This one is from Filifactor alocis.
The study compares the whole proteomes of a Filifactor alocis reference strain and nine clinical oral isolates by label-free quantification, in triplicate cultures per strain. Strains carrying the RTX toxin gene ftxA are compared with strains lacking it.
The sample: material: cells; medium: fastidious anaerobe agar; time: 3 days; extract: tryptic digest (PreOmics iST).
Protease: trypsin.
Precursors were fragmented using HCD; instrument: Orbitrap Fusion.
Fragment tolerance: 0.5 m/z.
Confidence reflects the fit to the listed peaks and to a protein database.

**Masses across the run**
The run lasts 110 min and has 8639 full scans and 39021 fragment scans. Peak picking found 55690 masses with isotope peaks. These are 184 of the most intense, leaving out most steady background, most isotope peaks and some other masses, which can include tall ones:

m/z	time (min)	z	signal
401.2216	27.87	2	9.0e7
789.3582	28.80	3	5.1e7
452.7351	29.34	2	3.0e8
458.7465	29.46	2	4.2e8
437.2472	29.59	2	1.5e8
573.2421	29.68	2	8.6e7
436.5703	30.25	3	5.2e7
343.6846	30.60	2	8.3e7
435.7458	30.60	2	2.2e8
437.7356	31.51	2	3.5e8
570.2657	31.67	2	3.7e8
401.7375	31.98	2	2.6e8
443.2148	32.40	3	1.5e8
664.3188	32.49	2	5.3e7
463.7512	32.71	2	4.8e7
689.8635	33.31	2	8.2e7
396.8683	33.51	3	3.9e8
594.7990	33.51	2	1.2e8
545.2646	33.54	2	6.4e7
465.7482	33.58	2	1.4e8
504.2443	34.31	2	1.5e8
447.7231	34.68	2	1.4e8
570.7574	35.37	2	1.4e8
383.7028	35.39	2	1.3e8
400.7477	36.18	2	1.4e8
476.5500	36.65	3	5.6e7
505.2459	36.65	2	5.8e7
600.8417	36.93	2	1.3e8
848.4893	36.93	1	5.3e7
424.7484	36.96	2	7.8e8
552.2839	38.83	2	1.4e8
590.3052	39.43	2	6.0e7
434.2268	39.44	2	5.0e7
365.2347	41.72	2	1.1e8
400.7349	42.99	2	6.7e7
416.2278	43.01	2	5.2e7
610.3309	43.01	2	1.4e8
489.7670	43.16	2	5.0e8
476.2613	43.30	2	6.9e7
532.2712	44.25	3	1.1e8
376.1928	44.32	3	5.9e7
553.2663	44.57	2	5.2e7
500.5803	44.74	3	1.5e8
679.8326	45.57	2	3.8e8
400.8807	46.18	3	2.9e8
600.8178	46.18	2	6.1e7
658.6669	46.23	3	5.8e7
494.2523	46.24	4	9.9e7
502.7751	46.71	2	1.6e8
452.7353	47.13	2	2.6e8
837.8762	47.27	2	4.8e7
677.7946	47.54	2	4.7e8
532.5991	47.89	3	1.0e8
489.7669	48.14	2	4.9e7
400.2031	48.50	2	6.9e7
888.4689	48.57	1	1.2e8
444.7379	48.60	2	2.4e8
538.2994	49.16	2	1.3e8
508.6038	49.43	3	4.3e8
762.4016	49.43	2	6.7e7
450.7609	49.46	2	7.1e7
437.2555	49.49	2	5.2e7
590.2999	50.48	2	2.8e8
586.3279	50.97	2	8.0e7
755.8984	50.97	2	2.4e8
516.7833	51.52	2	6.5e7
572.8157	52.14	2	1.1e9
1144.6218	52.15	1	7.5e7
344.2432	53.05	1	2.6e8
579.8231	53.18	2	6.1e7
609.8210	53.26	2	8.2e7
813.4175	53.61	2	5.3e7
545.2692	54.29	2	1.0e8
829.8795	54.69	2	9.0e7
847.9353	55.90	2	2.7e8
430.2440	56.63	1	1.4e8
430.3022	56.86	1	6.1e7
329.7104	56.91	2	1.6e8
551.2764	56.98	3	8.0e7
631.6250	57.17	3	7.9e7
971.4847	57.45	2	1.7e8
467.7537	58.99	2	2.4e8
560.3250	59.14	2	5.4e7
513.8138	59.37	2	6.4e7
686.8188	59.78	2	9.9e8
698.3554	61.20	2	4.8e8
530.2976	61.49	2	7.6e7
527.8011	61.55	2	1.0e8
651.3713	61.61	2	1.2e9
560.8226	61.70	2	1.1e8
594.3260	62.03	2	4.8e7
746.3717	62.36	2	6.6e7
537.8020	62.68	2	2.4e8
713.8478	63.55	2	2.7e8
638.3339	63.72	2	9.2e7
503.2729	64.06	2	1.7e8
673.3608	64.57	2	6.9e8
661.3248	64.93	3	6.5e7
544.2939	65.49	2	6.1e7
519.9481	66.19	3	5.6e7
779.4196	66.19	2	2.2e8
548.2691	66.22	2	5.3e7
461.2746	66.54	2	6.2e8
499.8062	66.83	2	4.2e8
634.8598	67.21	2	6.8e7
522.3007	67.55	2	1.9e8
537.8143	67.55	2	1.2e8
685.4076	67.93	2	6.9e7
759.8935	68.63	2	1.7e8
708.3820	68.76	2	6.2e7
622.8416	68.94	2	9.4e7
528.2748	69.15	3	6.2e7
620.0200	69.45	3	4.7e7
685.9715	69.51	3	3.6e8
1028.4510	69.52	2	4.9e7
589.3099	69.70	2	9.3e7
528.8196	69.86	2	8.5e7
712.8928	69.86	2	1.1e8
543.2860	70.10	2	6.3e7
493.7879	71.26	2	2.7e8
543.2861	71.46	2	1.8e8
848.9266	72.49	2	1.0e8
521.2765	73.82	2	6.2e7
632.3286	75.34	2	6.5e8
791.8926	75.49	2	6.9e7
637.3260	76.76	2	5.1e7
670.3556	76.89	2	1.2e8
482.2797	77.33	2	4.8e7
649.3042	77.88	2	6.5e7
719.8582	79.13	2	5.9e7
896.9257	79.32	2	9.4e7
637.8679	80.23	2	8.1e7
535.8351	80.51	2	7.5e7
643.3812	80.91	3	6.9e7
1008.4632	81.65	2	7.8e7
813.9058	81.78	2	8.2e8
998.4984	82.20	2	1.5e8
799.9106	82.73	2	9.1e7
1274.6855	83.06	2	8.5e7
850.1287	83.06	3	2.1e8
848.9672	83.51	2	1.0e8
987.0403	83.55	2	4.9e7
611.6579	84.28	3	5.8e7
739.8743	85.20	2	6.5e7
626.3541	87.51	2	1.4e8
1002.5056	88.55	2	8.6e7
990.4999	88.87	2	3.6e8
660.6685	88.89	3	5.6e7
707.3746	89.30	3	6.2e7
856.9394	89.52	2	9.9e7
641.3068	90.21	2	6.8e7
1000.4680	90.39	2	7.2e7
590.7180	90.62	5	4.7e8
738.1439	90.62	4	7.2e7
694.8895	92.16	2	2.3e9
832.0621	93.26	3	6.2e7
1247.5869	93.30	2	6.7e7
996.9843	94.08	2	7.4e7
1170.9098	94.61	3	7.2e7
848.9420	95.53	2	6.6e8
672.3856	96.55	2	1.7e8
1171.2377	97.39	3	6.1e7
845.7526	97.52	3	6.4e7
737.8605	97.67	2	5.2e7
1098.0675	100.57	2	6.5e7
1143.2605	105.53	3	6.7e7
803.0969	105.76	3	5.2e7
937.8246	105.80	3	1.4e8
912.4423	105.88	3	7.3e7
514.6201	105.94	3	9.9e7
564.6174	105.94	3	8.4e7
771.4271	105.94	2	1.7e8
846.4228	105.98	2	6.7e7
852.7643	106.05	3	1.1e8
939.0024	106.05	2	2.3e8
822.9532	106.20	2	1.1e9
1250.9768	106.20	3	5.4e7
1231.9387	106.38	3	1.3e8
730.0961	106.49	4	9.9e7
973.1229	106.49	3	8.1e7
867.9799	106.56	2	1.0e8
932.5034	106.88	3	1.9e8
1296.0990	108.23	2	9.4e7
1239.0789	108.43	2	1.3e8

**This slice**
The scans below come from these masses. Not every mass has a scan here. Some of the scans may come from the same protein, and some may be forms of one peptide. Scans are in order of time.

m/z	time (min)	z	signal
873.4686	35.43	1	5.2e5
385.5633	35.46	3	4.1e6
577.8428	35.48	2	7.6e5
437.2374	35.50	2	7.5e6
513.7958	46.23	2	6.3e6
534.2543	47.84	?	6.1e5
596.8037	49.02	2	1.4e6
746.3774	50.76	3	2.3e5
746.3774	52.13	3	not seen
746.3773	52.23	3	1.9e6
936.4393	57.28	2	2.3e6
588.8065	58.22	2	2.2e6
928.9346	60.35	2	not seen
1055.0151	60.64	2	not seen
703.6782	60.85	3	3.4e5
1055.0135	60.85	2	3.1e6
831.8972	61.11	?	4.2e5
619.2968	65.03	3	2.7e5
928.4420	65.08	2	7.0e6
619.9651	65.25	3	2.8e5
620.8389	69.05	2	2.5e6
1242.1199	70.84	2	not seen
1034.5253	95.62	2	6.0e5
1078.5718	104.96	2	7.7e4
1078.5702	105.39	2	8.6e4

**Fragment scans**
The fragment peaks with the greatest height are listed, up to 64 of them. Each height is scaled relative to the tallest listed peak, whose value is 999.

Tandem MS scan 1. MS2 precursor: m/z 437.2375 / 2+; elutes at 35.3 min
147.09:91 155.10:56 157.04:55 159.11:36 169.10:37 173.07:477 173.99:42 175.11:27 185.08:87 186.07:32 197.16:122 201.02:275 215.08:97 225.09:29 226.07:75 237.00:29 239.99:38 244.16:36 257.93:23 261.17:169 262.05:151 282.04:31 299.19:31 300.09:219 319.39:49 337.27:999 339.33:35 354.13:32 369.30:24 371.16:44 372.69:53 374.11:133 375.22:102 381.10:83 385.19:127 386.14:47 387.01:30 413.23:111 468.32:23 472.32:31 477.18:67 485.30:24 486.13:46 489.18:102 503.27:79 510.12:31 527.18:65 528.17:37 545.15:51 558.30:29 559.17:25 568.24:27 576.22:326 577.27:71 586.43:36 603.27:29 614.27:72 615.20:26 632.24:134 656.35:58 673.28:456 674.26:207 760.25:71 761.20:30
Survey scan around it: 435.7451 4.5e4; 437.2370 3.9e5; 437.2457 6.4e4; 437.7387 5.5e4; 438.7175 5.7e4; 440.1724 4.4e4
Annotation:
147.09 → y1
173.07 → a2
201.02 → b2
261.17 → y2
337.27 → y6(2+)
374.11 → y3
381.10 → y7(2+)
385.19 → b4
386.14 → b4+i
489.18 → y4
558.30 → y5-H2O
576.22 → y5
577.27 → y5+i
673.28 → y6
674.26 → y6+i
760.25 → y7
761.20 → y7+i
Peptide call: LSPSDINK
Posterior probability: 99%
Source protein: Chaperone protein DnaK (dnaK, D6GR87)

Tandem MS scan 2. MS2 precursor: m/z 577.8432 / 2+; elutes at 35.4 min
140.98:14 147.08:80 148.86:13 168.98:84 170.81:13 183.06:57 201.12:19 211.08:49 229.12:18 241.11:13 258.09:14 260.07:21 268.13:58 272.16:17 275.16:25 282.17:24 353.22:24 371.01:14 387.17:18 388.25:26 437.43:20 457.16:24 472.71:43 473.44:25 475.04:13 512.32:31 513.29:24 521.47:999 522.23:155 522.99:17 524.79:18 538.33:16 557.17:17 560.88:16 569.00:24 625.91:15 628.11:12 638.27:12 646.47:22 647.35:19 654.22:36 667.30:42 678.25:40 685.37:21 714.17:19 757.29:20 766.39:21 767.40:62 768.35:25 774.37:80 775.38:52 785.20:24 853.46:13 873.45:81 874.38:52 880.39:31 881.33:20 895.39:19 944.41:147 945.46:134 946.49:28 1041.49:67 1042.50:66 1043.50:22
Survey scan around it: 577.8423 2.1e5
Annotation:
147.08 → y1
183.06 → a2
211.08 → b2
275.16 → y2
282.17 → b3
353.22 → a4
388.25 → y3
437.43 → y7(2+)
472.71 → y8(2+)
521.47 → y9(2+)
638.27 → b6
646.47 → y5
757.29 → y6-NH3
767.40 → b7
768.35 → b7+i
774.37 → y6
775.38 → y6+i
873.45 → y7
874.38 → y7+i
880.39 → b8
881.33 → b8+i
944.41 → y8
1041.49 → y9
Peptide call: IPAVQEEIKK
Posterior probability: 99%
Source protein: Chaperone protein DnaK (dnaK, D6GR87)

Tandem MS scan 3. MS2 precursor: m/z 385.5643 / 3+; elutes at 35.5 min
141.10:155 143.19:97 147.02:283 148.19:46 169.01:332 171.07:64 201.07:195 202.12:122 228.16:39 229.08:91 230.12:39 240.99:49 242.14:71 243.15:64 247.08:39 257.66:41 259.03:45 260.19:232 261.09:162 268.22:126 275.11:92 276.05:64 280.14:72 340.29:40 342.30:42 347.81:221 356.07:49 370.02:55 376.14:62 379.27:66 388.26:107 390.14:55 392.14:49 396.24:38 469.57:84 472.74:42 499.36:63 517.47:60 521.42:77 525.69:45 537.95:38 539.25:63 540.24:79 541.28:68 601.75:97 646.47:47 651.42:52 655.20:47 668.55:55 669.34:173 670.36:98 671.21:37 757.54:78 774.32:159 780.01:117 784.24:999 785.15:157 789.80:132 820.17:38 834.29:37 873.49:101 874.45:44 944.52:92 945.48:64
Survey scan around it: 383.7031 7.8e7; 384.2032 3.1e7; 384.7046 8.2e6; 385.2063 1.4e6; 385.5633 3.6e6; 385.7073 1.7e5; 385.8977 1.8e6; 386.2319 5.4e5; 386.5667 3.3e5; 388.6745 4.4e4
Same neutral mass as scan 2, at another charge and at about the same time. The peaks in common include that scan's y2, y3, y5, y6, y7, y8, y8(2+) and y9(2+).
Annotation:
147.02 → y1
275.11 → y2
347.81 → y9(3+)
388.26 → y3
472.74 → y8(2+)
499.36 → y4-H2O
521.42 → y9(2+)
646.47 → y5
774.32 → y6
873.49 → y7
874.45 → y7+i
944.52 → y8
945.48 → y8+i
Peptide call: IPAVQEEIKK
Posterior probability: 99%
Source protein: Chaperone protein DnaK (dnaK, D6GR87)

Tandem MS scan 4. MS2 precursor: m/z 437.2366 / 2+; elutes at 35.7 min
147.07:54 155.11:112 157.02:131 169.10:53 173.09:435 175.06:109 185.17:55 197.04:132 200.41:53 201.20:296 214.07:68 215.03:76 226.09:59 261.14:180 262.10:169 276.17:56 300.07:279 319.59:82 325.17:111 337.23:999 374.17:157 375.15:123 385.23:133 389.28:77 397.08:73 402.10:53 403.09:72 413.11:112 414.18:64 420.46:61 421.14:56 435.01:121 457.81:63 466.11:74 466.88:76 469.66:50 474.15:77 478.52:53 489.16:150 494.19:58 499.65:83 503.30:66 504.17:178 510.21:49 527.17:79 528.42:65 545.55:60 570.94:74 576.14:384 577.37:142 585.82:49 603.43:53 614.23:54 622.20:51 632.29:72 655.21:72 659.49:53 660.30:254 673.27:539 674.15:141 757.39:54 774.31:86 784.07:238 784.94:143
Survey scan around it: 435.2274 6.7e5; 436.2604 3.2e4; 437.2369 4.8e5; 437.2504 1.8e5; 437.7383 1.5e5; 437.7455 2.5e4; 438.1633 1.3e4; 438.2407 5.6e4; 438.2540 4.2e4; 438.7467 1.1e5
Same precursor as scan 1 and at about the same time. Recurring here: scan 1's b4, y1, y2, y3, y4, y5, y6 and y6(2+).
Annotation:
147.07 → y1
173.09 → a2
201.20 → b2
261.14 → y2
337.23 → y6(2+)
374.17 → y3
385.23 → b4
489.16 → y4
576.14 → y5
655.21 → y6-H2O
673.27 → y6
674.15 → y6+i
Peptide call: LSPSDINK
Posterior probability: 99%
Source protein: Chaperone protein DnaK (dnaK, D6GR87)

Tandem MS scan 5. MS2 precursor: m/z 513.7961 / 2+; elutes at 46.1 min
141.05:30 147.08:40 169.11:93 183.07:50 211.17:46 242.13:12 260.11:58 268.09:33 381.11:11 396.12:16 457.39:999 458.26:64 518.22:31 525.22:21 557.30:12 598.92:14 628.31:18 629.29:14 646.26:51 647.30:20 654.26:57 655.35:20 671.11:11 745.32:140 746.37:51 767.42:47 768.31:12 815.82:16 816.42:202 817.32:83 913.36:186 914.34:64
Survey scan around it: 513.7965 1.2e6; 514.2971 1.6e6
Compared with scan 3, this peptide measures about 128.09 Da lighter. The peaks in common include that scan's y1. Moved by the same mass: that scan's y3 to 260.11 (y2 here), y5 to 518.22 (y4 here), y6 to 646.26 (y5 here), y7 to 745.32 (y6 here), y8 to 816.42 (y7 here).
Annotation:
147.08 → y1
183.07 → a2
211.17 → b2
242.13 → y2-H2O
260.11 → y2
457.39 → y8(2+)
518.22 → y4
628.31 → y5-H2O
646.26 → y5
647.30 → y5+i
745.32 → y6
746.37 → y6+i
767.42 → b7
768.31 → b7+i
816.42 → y7
817.32 → y7+i
913.36 → y8
914.34 → y8+i
Peptide call: IPAVQEEIK
Posterior probability: 99%
Source protein: Chaperone protein DnaK (dnaK, D6GR87)

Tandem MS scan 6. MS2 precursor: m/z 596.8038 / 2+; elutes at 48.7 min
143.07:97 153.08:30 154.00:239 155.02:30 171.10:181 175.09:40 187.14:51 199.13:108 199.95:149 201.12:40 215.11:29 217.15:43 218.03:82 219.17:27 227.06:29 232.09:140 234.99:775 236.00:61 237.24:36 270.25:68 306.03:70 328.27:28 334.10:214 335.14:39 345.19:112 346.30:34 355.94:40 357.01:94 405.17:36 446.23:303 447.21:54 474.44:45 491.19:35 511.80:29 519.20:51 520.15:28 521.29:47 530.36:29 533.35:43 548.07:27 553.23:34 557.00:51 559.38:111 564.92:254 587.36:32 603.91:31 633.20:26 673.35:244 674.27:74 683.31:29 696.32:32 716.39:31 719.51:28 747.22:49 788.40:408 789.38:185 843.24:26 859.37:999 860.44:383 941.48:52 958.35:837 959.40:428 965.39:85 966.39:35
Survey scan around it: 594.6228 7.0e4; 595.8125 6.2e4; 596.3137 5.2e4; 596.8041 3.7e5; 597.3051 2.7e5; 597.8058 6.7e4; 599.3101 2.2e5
Annotation:
175.09 → y1
215.11 → y2-NH3
217.15 → b2-H2O
218.03 → b2-NH3
232.09 → y2
234.99 → b2
306.03 → a3
334.10 → b3
345.19 → y3
405.17 → b4
446.23 → y4
447.21 → y4+i
520.15 → b5
553.23 → y10(2+)
559.38 → y5
673.35 → y6
674.27 → y6+i
747.22 → b7
788.40 → y7
789.38 → y7+i
859.37 → y8
860.44 → y8+i
941.48 → y9-NH3
958.35 → y9
959.40 → y9+i
Peptide call: SM(ox)VADNITLGR
Posterior probability: 99%
Source protein: Chaperone protein DnaK (dnaK, D6GR87)

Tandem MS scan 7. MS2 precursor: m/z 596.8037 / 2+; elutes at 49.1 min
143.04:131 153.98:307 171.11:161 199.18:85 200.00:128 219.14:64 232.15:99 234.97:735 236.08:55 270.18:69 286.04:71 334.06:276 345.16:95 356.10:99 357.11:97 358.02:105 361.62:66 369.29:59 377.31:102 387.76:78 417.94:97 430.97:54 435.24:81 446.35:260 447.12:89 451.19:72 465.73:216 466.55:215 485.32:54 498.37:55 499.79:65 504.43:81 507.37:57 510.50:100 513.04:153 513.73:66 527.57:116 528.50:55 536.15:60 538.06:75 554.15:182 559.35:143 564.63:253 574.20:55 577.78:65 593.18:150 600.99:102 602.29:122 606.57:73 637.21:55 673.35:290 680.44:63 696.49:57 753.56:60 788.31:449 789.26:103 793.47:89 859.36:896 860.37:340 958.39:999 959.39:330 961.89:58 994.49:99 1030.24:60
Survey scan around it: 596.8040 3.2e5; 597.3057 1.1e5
The same precursor as scan 6 and at about the same time. Recurring here: scan 6's b3, y2, y3, y5, y6, y7, y8 and y9.
Annotation:
232.15 → y2
234.97 → b2
334.06 → b3
345.16 → y3
559.35 → y5
673.35 → y6
788.31 → y7
789.26 → y7+i
859.36 → y8
860.37 → y8+i
958.39 → y9
959.39 → y9+i
Peptide call: SM(ox)VADNITLGR
Posterior probability: 99%
Source protein: Chaperone protein DnaK (dnaK, D6GR87)

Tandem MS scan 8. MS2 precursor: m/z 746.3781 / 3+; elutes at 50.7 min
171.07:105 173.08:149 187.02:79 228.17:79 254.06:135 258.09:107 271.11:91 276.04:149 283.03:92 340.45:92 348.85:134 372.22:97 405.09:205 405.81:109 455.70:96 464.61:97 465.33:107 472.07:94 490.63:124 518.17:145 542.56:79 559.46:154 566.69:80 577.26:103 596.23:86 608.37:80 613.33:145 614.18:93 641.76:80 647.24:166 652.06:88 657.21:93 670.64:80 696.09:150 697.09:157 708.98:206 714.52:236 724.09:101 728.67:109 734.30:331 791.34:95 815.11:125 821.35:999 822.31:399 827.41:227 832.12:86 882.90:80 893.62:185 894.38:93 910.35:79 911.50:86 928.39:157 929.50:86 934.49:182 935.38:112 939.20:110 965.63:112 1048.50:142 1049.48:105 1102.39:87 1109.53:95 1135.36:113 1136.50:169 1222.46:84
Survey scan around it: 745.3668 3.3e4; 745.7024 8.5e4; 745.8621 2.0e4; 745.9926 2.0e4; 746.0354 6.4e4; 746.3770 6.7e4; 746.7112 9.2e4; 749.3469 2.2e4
Annotation:
258.09 → b2
276.04 → y2
372.22 → y3-NH3
518.17 → y4
542.56 → b10-H2O(2+)
596.23 → b5-NH3
613.33 → b5
647.24 → y5
708.98 → b13(2+)
714.52 → b6
734.30 → y6
821.35 → y7
822.31 → y7+i
827.41 → b7
910.35 → b8-H2O
911.50 → b8-NH3
928.39 → b8
929.50 → b8+i
934.49 → y8
935.38 → y8+i
1048.50 → y9
1049.48 → y9+i
1102.39 → b10
1135.36 → y10
1222.46 → y11
Peptide call: KEQNITITSSSNLSSEEIEK
Posterior probability: 99%
Source protein: Chaperone protein DnaK (dnaK, D6GR87)

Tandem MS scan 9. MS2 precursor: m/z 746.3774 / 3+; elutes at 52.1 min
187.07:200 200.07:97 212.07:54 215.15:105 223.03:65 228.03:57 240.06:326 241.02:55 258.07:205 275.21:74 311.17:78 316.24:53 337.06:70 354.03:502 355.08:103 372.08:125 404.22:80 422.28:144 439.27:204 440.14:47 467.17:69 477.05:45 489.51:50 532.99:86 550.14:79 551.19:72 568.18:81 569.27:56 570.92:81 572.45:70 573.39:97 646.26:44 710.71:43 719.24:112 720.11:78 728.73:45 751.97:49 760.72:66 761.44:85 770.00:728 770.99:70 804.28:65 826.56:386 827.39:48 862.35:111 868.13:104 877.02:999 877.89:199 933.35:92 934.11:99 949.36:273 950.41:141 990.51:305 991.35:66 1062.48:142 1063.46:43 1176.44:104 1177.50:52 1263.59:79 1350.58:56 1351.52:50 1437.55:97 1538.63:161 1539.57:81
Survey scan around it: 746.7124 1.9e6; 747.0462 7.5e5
Annotation:
240.06 → b2-H2O
258.07 → b2
275.21 → y2
354.03 → b3-H2O
372.08 → b3
404.22 → y3
467.17 → b4-H2O
568.18 → b5-H2O
646.26 → y5
719.24 → y13(2+)
770.00 → y14(2+)
826.56 → y15(2+)
862.35 → y7
877.02 → y16(2+)
933.35 → y17(2+)
949.36 → y8
950.41 → y8+i
990.51 → y18(2+)
1062.48 → y9
1063.46 → y9+i
1176.44 → y10
1177.50 → y10+i
1263.59 → y11
1350.58 → y12
1351.52 → y12+i
1437.55 → y13
1538.63 → y14
1539.57 → y14+i
Peptide call: EQNITITSSSNLSSEEIEKK
Posterior probability: 99%
Source protein: Chaperone protein DnaK (dnaK, D6GR87)

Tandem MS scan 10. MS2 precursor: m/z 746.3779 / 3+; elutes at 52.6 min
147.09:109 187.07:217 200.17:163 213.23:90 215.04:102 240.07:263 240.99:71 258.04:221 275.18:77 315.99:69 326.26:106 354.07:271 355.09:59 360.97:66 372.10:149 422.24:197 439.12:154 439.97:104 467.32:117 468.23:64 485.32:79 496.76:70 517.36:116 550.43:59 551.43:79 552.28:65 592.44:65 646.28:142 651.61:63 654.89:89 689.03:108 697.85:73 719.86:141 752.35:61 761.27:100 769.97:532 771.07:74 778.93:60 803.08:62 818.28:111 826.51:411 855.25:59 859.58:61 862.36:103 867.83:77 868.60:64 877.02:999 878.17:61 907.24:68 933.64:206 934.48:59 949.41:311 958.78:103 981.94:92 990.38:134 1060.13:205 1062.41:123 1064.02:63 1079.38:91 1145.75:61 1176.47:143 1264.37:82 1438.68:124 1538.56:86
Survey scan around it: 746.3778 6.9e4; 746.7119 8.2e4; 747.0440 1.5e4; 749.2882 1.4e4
Same precursor as scan 9 and at about the same time. Shared peaks include that scan's y9, y10, y14, y14(2+), y15(2+), y16(2+), y17(2+) and y18(2+).
Annotation:
147.09 → y1
240.07 → b2-H2O
258.04 → b2
275.18 → y2
354.07 → b3-H2O
372.10 → b3
485.32 → b4
517.36 → y4
551.43 → y15(3+)
646.28 → y5
761.27 → y14-NH3(2+) or y14-H2O(2+)
769.97 → y14(2+)
826.51 → y15(2+)
862.36 → y7
877.02 → y16(2+)
933.64 → y17(2+)
949.41 → y8
990.38 → y18(2+)
1062.41 → y9
1176.47 → y10
1538.56 → y14
Peptide call: EQNITITSSSNLSSEEIEKK
Posterior probability: 99%
Source protein: Chaperone protein DnaK (dnaK, D6GR87)

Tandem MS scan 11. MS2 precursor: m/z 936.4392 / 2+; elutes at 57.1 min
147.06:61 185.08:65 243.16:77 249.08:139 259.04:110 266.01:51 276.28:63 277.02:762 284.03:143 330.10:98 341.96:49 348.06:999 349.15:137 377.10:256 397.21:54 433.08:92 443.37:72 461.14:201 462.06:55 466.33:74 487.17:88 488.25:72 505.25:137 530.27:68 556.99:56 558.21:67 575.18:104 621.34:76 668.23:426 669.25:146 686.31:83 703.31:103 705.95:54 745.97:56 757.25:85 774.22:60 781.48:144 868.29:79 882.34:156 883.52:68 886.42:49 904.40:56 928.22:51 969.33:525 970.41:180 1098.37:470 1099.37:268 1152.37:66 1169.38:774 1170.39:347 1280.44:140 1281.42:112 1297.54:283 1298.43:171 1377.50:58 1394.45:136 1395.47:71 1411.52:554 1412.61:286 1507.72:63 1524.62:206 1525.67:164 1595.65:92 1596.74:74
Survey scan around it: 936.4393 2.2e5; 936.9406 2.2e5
Annotation:
147.06 → y1
249.08 → a2
259.04 → y2-NH3 or b2-H2O
277.02 → b2
330.10 → b3-H2O
348.06 → b3
377.10 → y3
433.08 → a4
461.14 → b4
462.06 → b4+i
487.17 → y4-H2O
505.25 → y4
558.21 → b5-NH3
575.18 → b5
668.23 → y5
669.25 → y5+i
686.31 → b6-NH3
703.31 → b6
757.25 → b7-NH3
774.22 → b7
781.48 → y6
882.34 → y7
883.52 → y7+i
886.42 → b8-NH3
969.33 → y8
970.41 → y8+i
1098.37 → y9
1099.37 → y9+i
1152.37 → y10-NH3
1169.38 → y10
1170.39 → y10+i
1280.44 → y11-NH3
1281.42 → y11-NH3+i
1297.54 → y11
1298.43 → y11+i
1411.52 → y12
1412.61 → y12+i
1507.72 → y13-NH3
1524.62 → y13
1525.67 → y13+i
1595.65 → y14
Peptide call: M(ox)EALNQAESTIYQTEK
Posterior probability: 99%
Source protein: Chaperone protein DnaK (dnaK, D6GR87)

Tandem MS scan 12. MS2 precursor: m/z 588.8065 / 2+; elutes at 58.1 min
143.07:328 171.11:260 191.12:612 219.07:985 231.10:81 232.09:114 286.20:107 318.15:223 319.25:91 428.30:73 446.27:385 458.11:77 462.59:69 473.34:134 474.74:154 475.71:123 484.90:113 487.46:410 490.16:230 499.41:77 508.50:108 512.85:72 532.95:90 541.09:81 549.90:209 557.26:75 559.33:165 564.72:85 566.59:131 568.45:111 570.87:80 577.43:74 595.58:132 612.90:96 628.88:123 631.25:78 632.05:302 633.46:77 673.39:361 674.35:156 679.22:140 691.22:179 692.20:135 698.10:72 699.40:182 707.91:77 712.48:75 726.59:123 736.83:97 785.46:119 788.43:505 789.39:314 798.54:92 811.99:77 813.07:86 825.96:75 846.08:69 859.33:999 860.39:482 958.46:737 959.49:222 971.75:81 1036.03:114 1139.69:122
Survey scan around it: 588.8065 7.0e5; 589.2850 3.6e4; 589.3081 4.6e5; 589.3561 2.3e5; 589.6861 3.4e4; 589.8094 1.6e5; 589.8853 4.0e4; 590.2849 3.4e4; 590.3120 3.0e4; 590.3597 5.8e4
Compared with scan 7, the neutral mass is about 15.99 Da lighter. Recurring here: scan 7's y2, y5, y6, y7, y8 and y9. Shifted by that mass: that scan's b2 to 219.07, b3 to 318.15.
Annotation:
191.12 → a2
219.07 → b2
232.09 → y2
318.15 → b3
428.30 → y4-H2O
446.27 → y4
559.33 → y5
673.39 → y6
674.35 → y6+i
788.43 → y7
789.39 → y7+i
859.33 → y8
860.39 → y8+i
958.46 → y9
959.49 → y9+i
Peptide call: SMVADNITLGR
Posterior probability: 99%
Source protein: Chaperone protein DnaK (dnaK, D6GR87)

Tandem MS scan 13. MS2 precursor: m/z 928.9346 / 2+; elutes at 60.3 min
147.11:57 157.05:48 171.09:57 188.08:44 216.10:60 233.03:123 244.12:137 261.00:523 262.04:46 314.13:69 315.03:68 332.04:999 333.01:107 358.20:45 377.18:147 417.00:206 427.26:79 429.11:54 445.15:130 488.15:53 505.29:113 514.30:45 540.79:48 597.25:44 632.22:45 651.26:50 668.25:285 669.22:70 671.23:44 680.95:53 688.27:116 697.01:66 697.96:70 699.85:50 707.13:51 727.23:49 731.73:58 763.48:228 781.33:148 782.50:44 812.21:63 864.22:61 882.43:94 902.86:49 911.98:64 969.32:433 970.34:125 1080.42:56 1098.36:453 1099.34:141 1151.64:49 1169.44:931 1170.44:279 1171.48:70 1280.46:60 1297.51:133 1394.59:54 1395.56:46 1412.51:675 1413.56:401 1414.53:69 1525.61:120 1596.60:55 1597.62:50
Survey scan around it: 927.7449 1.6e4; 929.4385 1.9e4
Against scan 11, this peptide measures about 15.01 Da lighter. The peaks in common include scan 11's y4, y5, y6, y7, y8, y9, y10 and y11. Shifted by that mass: scan 11's b6 to 688.27.
Annotation:
147.11 → y1
233.03 → a2
261.00 → b2
314.13 → b3-H2O
332.04 → b3
377.18 → y3
417.00 → a4
427.26 → b4-H2O
445.15 → b4
488.15 → y4-NH3
505.29 → y4
651.26 → y5-NH3
668.25 → y5
669.22 → y5+i
671.23 → b6-NH3
688.27 → b6
763.48 → y13(2+)
781.33 → y6
782.50 → y6+i
882.43 → y7
969.32 → y8
970.34 → y8+i
1080.42 → y9-H2O
1098.36 → y9
1099.34 → y9+i
1169.44 → y10
1170.44 → y10+i
1280.46 → y11-NH3
1297.51 → y11
1394.59 → y12-H2O
1412.51 → y12
1413.56 → y12+i
1525.61 → y13
1596.60 → y14
1597.62 → y14+i
Peptide call: MEALN(deam)QAESTIYQTEK
Posterior probability: 95%
Source protein: Chaperone protein DnaK (dnaK, D6GR87)

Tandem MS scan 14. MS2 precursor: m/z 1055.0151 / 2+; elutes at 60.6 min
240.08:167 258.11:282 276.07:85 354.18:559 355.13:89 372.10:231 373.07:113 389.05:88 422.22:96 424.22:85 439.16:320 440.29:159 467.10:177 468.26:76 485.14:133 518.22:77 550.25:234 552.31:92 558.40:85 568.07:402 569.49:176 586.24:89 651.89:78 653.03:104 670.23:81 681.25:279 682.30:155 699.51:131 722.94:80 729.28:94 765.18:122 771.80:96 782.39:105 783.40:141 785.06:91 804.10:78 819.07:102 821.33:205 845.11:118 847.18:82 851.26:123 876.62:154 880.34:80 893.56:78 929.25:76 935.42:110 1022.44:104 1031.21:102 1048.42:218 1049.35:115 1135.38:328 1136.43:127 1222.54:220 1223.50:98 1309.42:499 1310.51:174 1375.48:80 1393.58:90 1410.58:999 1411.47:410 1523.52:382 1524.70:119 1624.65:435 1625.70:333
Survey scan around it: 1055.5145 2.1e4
Against scan 9, the neutral mass is about 128.09 Da lighter. Recurring here: that scan's b2 and b3. Shifted by that mass: that scan's y3 to 276.07 (y2 here), y5 to 518.22 (y4 here), y8 to 821.33 (y7 here), y10 to 1048.42 (y9 here), y11 to 1135.38 (y10 here).
Annotation:
240.08 → b2-H2O
258.11 → b2
276.07 → y2
354.18 → b3-H2O
372.10 → b3
389.05 → y3
467.10 → b4-H2O
485.14 → b4
518.22 → y4
568.07 → y10(2+) or b5-H2O
586.24 → b5
681.25 → b6-H2O
699.51 → b6
782.39 → b7-H2O
783.40 → b7-NH3
821.33 → y7
1048.42 → y9
1049.35 → y9+i
1135.38 → y10
1136.43 → y10+i
1222.54 → y11
1223.50 → y11+i
1309.42 → y12
1310.51 → y12+i
1375.48 → b13
1393.58 → y13-NH3
1410.58 → y13
1411.47 → y13+i
1523.52 → y14
1524.70 → y14+i
1624.65 → y15
1625.70 → y15+i
Peptide call: EQNITITSSSNLSSEEIEK
Posterior probability: 99%
Source protein: Chaperone protein DnaK (dnaK, D6GR87)

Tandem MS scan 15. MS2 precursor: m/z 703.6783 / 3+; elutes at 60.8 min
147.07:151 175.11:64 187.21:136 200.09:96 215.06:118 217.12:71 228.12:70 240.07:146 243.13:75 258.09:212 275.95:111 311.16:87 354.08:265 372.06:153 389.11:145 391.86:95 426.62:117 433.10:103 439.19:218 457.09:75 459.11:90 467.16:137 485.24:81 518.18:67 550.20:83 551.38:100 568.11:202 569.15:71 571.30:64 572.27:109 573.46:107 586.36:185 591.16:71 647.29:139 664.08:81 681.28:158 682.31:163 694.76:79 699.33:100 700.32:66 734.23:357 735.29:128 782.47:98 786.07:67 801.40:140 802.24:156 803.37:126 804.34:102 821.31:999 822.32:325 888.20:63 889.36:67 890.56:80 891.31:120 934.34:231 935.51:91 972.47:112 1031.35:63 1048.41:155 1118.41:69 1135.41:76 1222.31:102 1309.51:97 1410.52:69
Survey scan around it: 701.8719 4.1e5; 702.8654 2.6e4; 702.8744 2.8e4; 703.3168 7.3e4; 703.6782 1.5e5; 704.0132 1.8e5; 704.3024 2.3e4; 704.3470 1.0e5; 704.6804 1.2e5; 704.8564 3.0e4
The same neutral mass as scan 14, at another charge and at about the same time. The peaks in common include that scan's y2, y3, y4, y7, y9, y10, y12 and y13.
Annotation:
147.07 → y1
240.07 → b2-H2O
243.13 → b4(2+)
258.09 → b2 or y2-H2O
275.95 → y2
354.08 → b3-H2O
372.06 → b3
389.11 → y3
457.09 → a4
467.16 → b4-H2O
485.24 → b4
518.18 → y4
568.11 → y10(2+) or b5-H2O
647.29 → y5
681.28 → b6-H2O
682.31 → b6-NH3
699.33 → b6
734.23 → y6
735.29 → y6+i
821.31 → y7
822.32 → y7+i
934.34 → y8
935.51 → y8+i
1031.35 → y9-NH3
1048.41 → y9
1118.41 → y10-NH3
1135.41 → y10
1309.51 → y12
1410.52 → y13
Peptide call: EQNITITSSSNLSSEEIEK
Posterior probability: 99%
Source protein: Chaperone protein DnaK (dnaK, D6GR87)

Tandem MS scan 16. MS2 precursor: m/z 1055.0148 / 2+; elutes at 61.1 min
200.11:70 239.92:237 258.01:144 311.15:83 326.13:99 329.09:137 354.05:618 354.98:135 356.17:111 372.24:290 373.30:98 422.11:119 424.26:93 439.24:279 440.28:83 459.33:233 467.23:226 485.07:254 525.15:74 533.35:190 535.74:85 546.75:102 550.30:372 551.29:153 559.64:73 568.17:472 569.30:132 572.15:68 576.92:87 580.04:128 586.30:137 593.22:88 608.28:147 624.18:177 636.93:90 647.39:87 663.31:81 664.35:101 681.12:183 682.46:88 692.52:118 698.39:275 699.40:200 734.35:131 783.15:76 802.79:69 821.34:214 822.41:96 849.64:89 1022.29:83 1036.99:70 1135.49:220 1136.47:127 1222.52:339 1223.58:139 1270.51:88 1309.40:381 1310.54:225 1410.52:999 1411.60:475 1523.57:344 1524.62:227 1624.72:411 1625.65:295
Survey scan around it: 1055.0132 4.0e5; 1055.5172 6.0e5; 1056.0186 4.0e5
Same precursor as scan 14 and at about the same time. The peaks in common include scan 14's b5, y7, y10, y11, y12, y13, y14 and y15.
Annotation:
239.92 → b2-H2O
258.01 → b2
354.05 → b3-H2O
372.24 → b3 or y3-NH3
467.23 → b4-H2O
485.07 → b4
525.15 → y9(2+)
568.17 → b5-H2O or y10(2+)
586.30 → b5
647.39 → y5
681.12 → b6-H2O
682.46 → b6-NH3
734.35 → y6
783.15 → b7-NH3
821.34 → y7
822.41 → y7+i
1135.49 → y10
1136.47 → y10+i
1222.52 → y11
1223.58 → y11+i
1270.51 → b12-H2O
1309.40 → y12
1310.54 → y12+i
1410.52 → y13
1411.60 → y13+i
1523.57 → y14
1524.62 → y14+i
1624.72 → y15
1625.65 → y15+i
Peptide call: EQNITITSSSNLSSEEIEK
Posterior probability: 99%
Source protein: Chaperone protein DnaK (dnaK, D6GR87)

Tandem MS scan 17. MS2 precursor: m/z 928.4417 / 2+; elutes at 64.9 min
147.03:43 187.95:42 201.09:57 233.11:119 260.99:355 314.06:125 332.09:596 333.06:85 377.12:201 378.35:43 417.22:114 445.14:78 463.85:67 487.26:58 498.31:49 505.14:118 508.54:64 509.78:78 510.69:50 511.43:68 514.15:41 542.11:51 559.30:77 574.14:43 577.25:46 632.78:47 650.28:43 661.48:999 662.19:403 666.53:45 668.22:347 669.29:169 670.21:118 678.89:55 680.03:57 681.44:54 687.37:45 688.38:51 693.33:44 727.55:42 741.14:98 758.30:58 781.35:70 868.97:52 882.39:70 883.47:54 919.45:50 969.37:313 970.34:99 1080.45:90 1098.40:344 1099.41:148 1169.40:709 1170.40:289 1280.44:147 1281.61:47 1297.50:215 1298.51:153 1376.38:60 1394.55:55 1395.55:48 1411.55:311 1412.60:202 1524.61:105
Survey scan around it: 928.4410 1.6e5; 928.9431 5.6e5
Compared with scan 13, this peptide measures about 0.99 Da lighter. Recurring here: that scan's y4, y5, y6, y7, y8, y9, y10 and y11.
Annotation:
147.03 → y1
233.11 → a2
260.99 → b2
314.06 → b3-H2O
332.09 → b3
377.12 → y3
417.22 → a4
445.14 → b4
487.26 → y4-H2O
505.14 → y4
542.11 → b5-NH3
650.28 → y5-H2O
668.22 → y5
741.14 → b7-NH3
758.30 → b7
781.35 → y6
882.39 → y7
919.45 → precursor-H2O(2+)
969.37 → y8
970.34 → y8+i
1080.45 → y9-H2O
1098.40 → y9
1099.41 → y9+i
1169.40 → y10
1280.44 → y11-NH3
1281.61 → y11-NH3+i
1297.50 → y11
1298.51 → y11+i
1394.55 → y12-NH3
1395.55 → y12-NH3+i
1411.55 → y12
1412.60 → y12+i
1524.61 → y13
Peptide call: MEALNQAESTIYQTEK
Posterior probability: 99%
Source protein: Chaperone protein DnaK (dnaK, D6GR87)

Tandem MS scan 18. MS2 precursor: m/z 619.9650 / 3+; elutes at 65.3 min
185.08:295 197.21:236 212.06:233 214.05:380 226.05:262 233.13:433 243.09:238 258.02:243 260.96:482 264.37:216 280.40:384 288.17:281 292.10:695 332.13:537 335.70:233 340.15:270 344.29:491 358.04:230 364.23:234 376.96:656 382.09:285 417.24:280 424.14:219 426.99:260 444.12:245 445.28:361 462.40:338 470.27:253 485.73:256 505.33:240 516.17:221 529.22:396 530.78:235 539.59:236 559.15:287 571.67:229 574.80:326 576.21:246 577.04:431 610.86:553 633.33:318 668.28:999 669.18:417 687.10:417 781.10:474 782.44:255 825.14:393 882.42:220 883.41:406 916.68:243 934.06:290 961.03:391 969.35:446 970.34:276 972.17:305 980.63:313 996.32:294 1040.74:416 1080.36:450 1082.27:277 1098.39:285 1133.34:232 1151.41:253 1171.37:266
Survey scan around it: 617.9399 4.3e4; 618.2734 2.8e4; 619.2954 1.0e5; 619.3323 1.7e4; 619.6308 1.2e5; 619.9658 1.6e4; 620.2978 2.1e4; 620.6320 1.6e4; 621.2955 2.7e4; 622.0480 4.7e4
Annotation:
233.13 → a2
243.09 → b2-H2O
258.02 → y2-H2O
260.96 → b2
332.13 → b3
376.96 → y3
426.99 → b4-H2O
444.12 → b8(2+)
445.28 → b4
485.73 → y8(2+)
505.33 → y4
529.22 → b10-H2O(2+)
559.15 → b5
576.21 → y10-H2O(2+)
668.28 → y5
669.18 → y5+i
687.10 → b6
781.10 → y6
882.42 → y7
969.35 → y8
970.34 → y8+i
1098.39 → y9
Peptide call: MEALNQAESTIYQTEK isolated at M+2
Posterior probability: 99%
Source protein: Chaperone protein DnaK (dnaK, D6GR87)

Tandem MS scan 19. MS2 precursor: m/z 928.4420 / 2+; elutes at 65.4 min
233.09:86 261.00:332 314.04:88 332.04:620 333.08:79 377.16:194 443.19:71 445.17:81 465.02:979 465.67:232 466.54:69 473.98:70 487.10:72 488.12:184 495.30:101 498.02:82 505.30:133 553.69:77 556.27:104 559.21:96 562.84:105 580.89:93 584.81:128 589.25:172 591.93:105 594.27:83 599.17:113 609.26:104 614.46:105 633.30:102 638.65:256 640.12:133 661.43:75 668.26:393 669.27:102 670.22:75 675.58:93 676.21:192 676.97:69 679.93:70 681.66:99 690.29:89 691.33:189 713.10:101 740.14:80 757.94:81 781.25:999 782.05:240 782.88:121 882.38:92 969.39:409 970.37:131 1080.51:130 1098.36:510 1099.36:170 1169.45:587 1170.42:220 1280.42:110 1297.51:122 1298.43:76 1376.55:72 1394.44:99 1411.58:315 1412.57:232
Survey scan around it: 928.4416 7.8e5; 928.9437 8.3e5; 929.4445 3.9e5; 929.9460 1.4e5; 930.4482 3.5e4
Same precursor as scan 17 and at about the same time. The peaks in common include that scan's y5, y6, y7, y8, y9, y10, y11 and y12.
Annotation:
233.09 → a2
261.00 → b2
314.04 → b3-H2O
332.04 → b3
377.16 → y3
445.17 → b4
487.10 → y4-H2O
488.12 → y4-NH3
505.30 → y4
559.21 → b5
668.26 → y5
740.14 → b7-H2O
781.25 → y6
882.38 → y7
969.39 → y8
970.37 → y8+i
1098.36 → y9
1099.36 → y9+i
1169.45 → y10
1297.51 → y11
1298.43 → y11+i
1411.58 → y12
1412.57 → y12+i
Peptide call: MEALNQAESTIYQTEK
Posterior probability: 99%
Source protein: Chaperone protein DnaK (dnaK, D6GR87)

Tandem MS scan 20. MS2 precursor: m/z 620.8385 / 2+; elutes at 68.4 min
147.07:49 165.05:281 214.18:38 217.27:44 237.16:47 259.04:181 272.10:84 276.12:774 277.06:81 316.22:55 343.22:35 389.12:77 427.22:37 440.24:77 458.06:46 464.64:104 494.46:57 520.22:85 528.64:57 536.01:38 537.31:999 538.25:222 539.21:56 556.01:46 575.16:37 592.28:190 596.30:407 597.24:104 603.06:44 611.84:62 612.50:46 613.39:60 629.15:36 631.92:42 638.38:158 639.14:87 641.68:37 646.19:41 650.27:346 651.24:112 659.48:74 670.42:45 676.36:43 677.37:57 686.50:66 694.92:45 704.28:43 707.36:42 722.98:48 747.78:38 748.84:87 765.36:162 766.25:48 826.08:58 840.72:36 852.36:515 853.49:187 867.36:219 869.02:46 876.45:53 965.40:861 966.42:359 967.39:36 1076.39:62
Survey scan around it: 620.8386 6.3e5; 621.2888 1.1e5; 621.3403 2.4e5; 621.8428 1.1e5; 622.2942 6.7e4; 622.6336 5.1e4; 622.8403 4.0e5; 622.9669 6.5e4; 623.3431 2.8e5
Annotation:
259.04 → b2-NH3
272.10 → y2
276.12 → b2
343.22 → y3
389.12 → b3
440.24 → y4
520.22 → y5-NH3
537.31 → y5
538.25 → y5+i
611.84 → precursor-H2O(2+)
650.27 → y6
651.24 → y6+i
704.28 → b6
765.36 → y7
766.25 → y7+i
852.36 → y8
853.49 → y8+i
965.40 → y9
966.42 → y9+i
Peptide call: FQLSDIPPAPR
Posterior probability: 99%
Source protein: Chaperone protein DnaK (dnaK, D6GR87)

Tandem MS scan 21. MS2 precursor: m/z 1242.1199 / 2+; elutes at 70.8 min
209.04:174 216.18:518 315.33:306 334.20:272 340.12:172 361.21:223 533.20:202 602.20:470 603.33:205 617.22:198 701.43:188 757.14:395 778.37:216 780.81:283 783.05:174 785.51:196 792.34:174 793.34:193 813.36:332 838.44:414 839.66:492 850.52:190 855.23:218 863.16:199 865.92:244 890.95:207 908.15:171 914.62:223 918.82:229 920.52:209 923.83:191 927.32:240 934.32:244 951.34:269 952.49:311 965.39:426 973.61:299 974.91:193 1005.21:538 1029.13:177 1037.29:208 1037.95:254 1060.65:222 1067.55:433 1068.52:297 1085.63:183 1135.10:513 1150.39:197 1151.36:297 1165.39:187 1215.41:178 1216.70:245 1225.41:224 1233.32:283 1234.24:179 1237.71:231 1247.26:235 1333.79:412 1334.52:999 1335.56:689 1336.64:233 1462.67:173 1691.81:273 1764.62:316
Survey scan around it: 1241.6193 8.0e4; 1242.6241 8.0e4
Annotation:
216.18 → b2
315.33 → b3
361.21 → y3
602.20 → y5
603.33 → y5+i
701.43 → y6
792.34 → b8
838.44 → y7
908.15 → y17-H2O(2+)
951.34 → y8
1333.79 → y12
Peptide call: SQVFSTAADNQPAVDIHVLQGER isolated at M+1
Posterior probability: 35%
Alternative assignments: SQVFSTAADNQ(deam)PAVDIHVLQGER, probability 30%; SQVFSTAADN(deam)QPAVDIHVLQGER, probability 5%; SQVFSTAADNQPAVDIHVLQ(deam)GER, probability 5%; another sequence or form, probability 25%
Source protein: Chaperone protein DnaK (dnaK, D6GR87), if the peptide is right

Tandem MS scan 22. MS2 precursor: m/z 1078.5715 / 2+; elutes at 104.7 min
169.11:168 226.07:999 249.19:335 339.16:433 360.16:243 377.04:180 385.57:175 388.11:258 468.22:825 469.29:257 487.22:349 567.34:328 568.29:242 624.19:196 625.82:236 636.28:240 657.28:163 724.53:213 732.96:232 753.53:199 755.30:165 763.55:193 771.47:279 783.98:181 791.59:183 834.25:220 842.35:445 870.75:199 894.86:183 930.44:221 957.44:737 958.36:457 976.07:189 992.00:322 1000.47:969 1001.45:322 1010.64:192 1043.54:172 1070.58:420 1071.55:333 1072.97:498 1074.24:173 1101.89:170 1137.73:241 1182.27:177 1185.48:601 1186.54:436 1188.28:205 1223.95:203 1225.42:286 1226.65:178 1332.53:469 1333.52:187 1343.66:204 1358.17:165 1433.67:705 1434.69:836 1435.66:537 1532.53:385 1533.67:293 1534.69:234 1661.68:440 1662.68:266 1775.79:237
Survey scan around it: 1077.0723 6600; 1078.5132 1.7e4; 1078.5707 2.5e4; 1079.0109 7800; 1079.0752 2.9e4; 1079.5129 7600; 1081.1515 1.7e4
Annotation:
226.07 → a3
388.11 → y3
487.22 → y4
624.19 → b6
657.28 → y6
771.47 → y7
842.35 → y8
957.44 → y9
958.36 → y9+i
1000.47 → y18(2+)
1070.58 → y10
1071.55 → y10+i
1185.48 → y11
1186.54 → y11+i
1332.53 → y12
1333.52 → y12+i
1433.67 → y13
1532.53 → y14
1533.67 → y14+i
1661.68 → y15
1662.68 → y15+i
Peptide call: GVPQIEVTFDIDANGIVNVR
Posterior probability: 99%
Source protein: Chaperone protein DnaK (dnaK, D6GR87)

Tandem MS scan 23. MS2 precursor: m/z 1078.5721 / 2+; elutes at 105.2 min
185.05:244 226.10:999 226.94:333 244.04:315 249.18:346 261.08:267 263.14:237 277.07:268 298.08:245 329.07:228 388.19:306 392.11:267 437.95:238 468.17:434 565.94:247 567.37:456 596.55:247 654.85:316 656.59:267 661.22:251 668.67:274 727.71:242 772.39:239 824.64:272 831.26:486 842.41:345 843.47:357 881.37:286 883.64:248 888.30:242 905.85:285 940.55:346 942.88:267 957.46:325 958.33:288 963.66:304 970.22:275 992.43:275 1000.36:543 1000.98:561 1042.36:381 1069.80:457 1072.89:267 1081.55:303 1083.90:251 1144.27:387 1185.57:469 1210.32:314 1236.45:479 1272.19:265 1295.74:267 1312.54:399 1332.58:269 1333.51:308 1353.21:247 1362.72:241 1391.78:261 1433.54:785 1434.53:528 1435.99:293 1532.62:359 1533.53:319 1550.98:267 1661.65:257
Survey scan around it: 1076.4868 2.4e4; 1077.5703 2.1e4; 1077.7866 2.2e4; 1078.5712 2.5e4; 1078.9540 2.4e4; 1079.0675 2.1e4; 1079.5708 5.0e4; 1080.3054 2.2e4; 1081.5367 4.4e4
The same precursor as scan 22. Recurring here: scan 22's y3, y8, y9, y11, y12, y13, y14 and y15.
Annotation:
226.10 → a3
388.19 → y3
831.26 → y15(2+)
842.41 → y8
957.46 → y9
1000.98 → y18(2+)
1069.80 → precursor-H2O(2+)
1185.57 → y11
1332.58 → y12
1433.54 → y13
1434.53 → y13+i
1532.62 → y14
1533.53 → y14+i
1661.65 → y15
Peptide call: GVPQIEVTFDIDANGIVNVR
Posterior probability: 99%
Source protein: Chaperone protein DnaK (dnaK, D6GR87)

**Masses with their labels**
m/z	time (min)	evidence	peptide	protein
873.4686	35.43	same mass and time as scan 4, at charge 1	LSPSDINK	dnaK
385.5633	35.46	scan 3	IPAVQEEIKK	dnaK
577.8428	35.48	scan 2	IPAVQEEIKK	dnaK
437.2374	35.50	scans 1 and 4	LSPSDINK	dnaK
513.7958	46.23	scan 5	IPAVQEEIK	dnaK
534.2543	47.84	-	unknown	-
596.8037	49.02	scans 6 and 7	SM(ox)VADNITLGR	dnaK
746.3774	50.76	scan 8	KEQNITITSSSNLSSEEIEK	dnaK
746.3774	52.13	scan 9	EQNITITSSSNLSSEEIEKK	dnaK
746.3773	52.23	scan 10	EQNITITSSSNLSSEEIEKK	dnaK
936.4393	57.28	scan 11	M(ox)EALNQAESTIYQTEK	dnaK
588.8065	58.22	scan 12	SMVADNITLGR	dnaK
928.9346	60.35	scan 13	MEALN(deam)QAESTIYQTEK	dnaK
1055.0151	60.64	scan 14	EQNITITSSSNLSSEEIEK	dnaK
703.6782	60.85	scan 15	EQNITITSSSNLSSEEIEK	dnaK
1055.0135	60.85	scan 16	EQNITITSSSNLSSEEIEK	dnaK
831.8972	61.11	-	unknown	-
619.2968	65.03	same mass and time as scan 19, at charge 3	MEALNQAESTIYQTEK	dnaK
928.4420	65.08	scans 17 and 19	MEALNQAESTIYQTEK	dnaK
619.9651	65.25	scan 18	MEALNQAESTIYQTEK isolated at M+2	dnaK
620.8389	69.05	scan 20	FQLSDIPPAPR	dnaK
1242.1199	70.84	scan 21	SQVFSTAADNQPAVDIHVLQGER isolated at M+1 (only a guess)	dnaK, if the peptide is right
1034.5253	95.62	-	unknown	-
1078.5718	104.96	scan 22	GVPQIEVTFDIDANGIVNVR	dnaK
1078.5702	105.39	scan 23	GVPQIEVTFDIDANGIVNVR	dnaK

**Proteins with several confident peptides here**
- Scans 1, 2, 3, 4, 5, 6, 7, 8, 9, 10, 11, 12, 13, 14, 15, 16, 17, 18, 19, 20, 22 and 23: 10 peptides of Chaperone protein DnaK (dnaK, D6GR87). These scans cover residues 301-308, 318-327, 418-459, 467-487 and 505-520 of its 611 residues. Scan 21 may belong here too.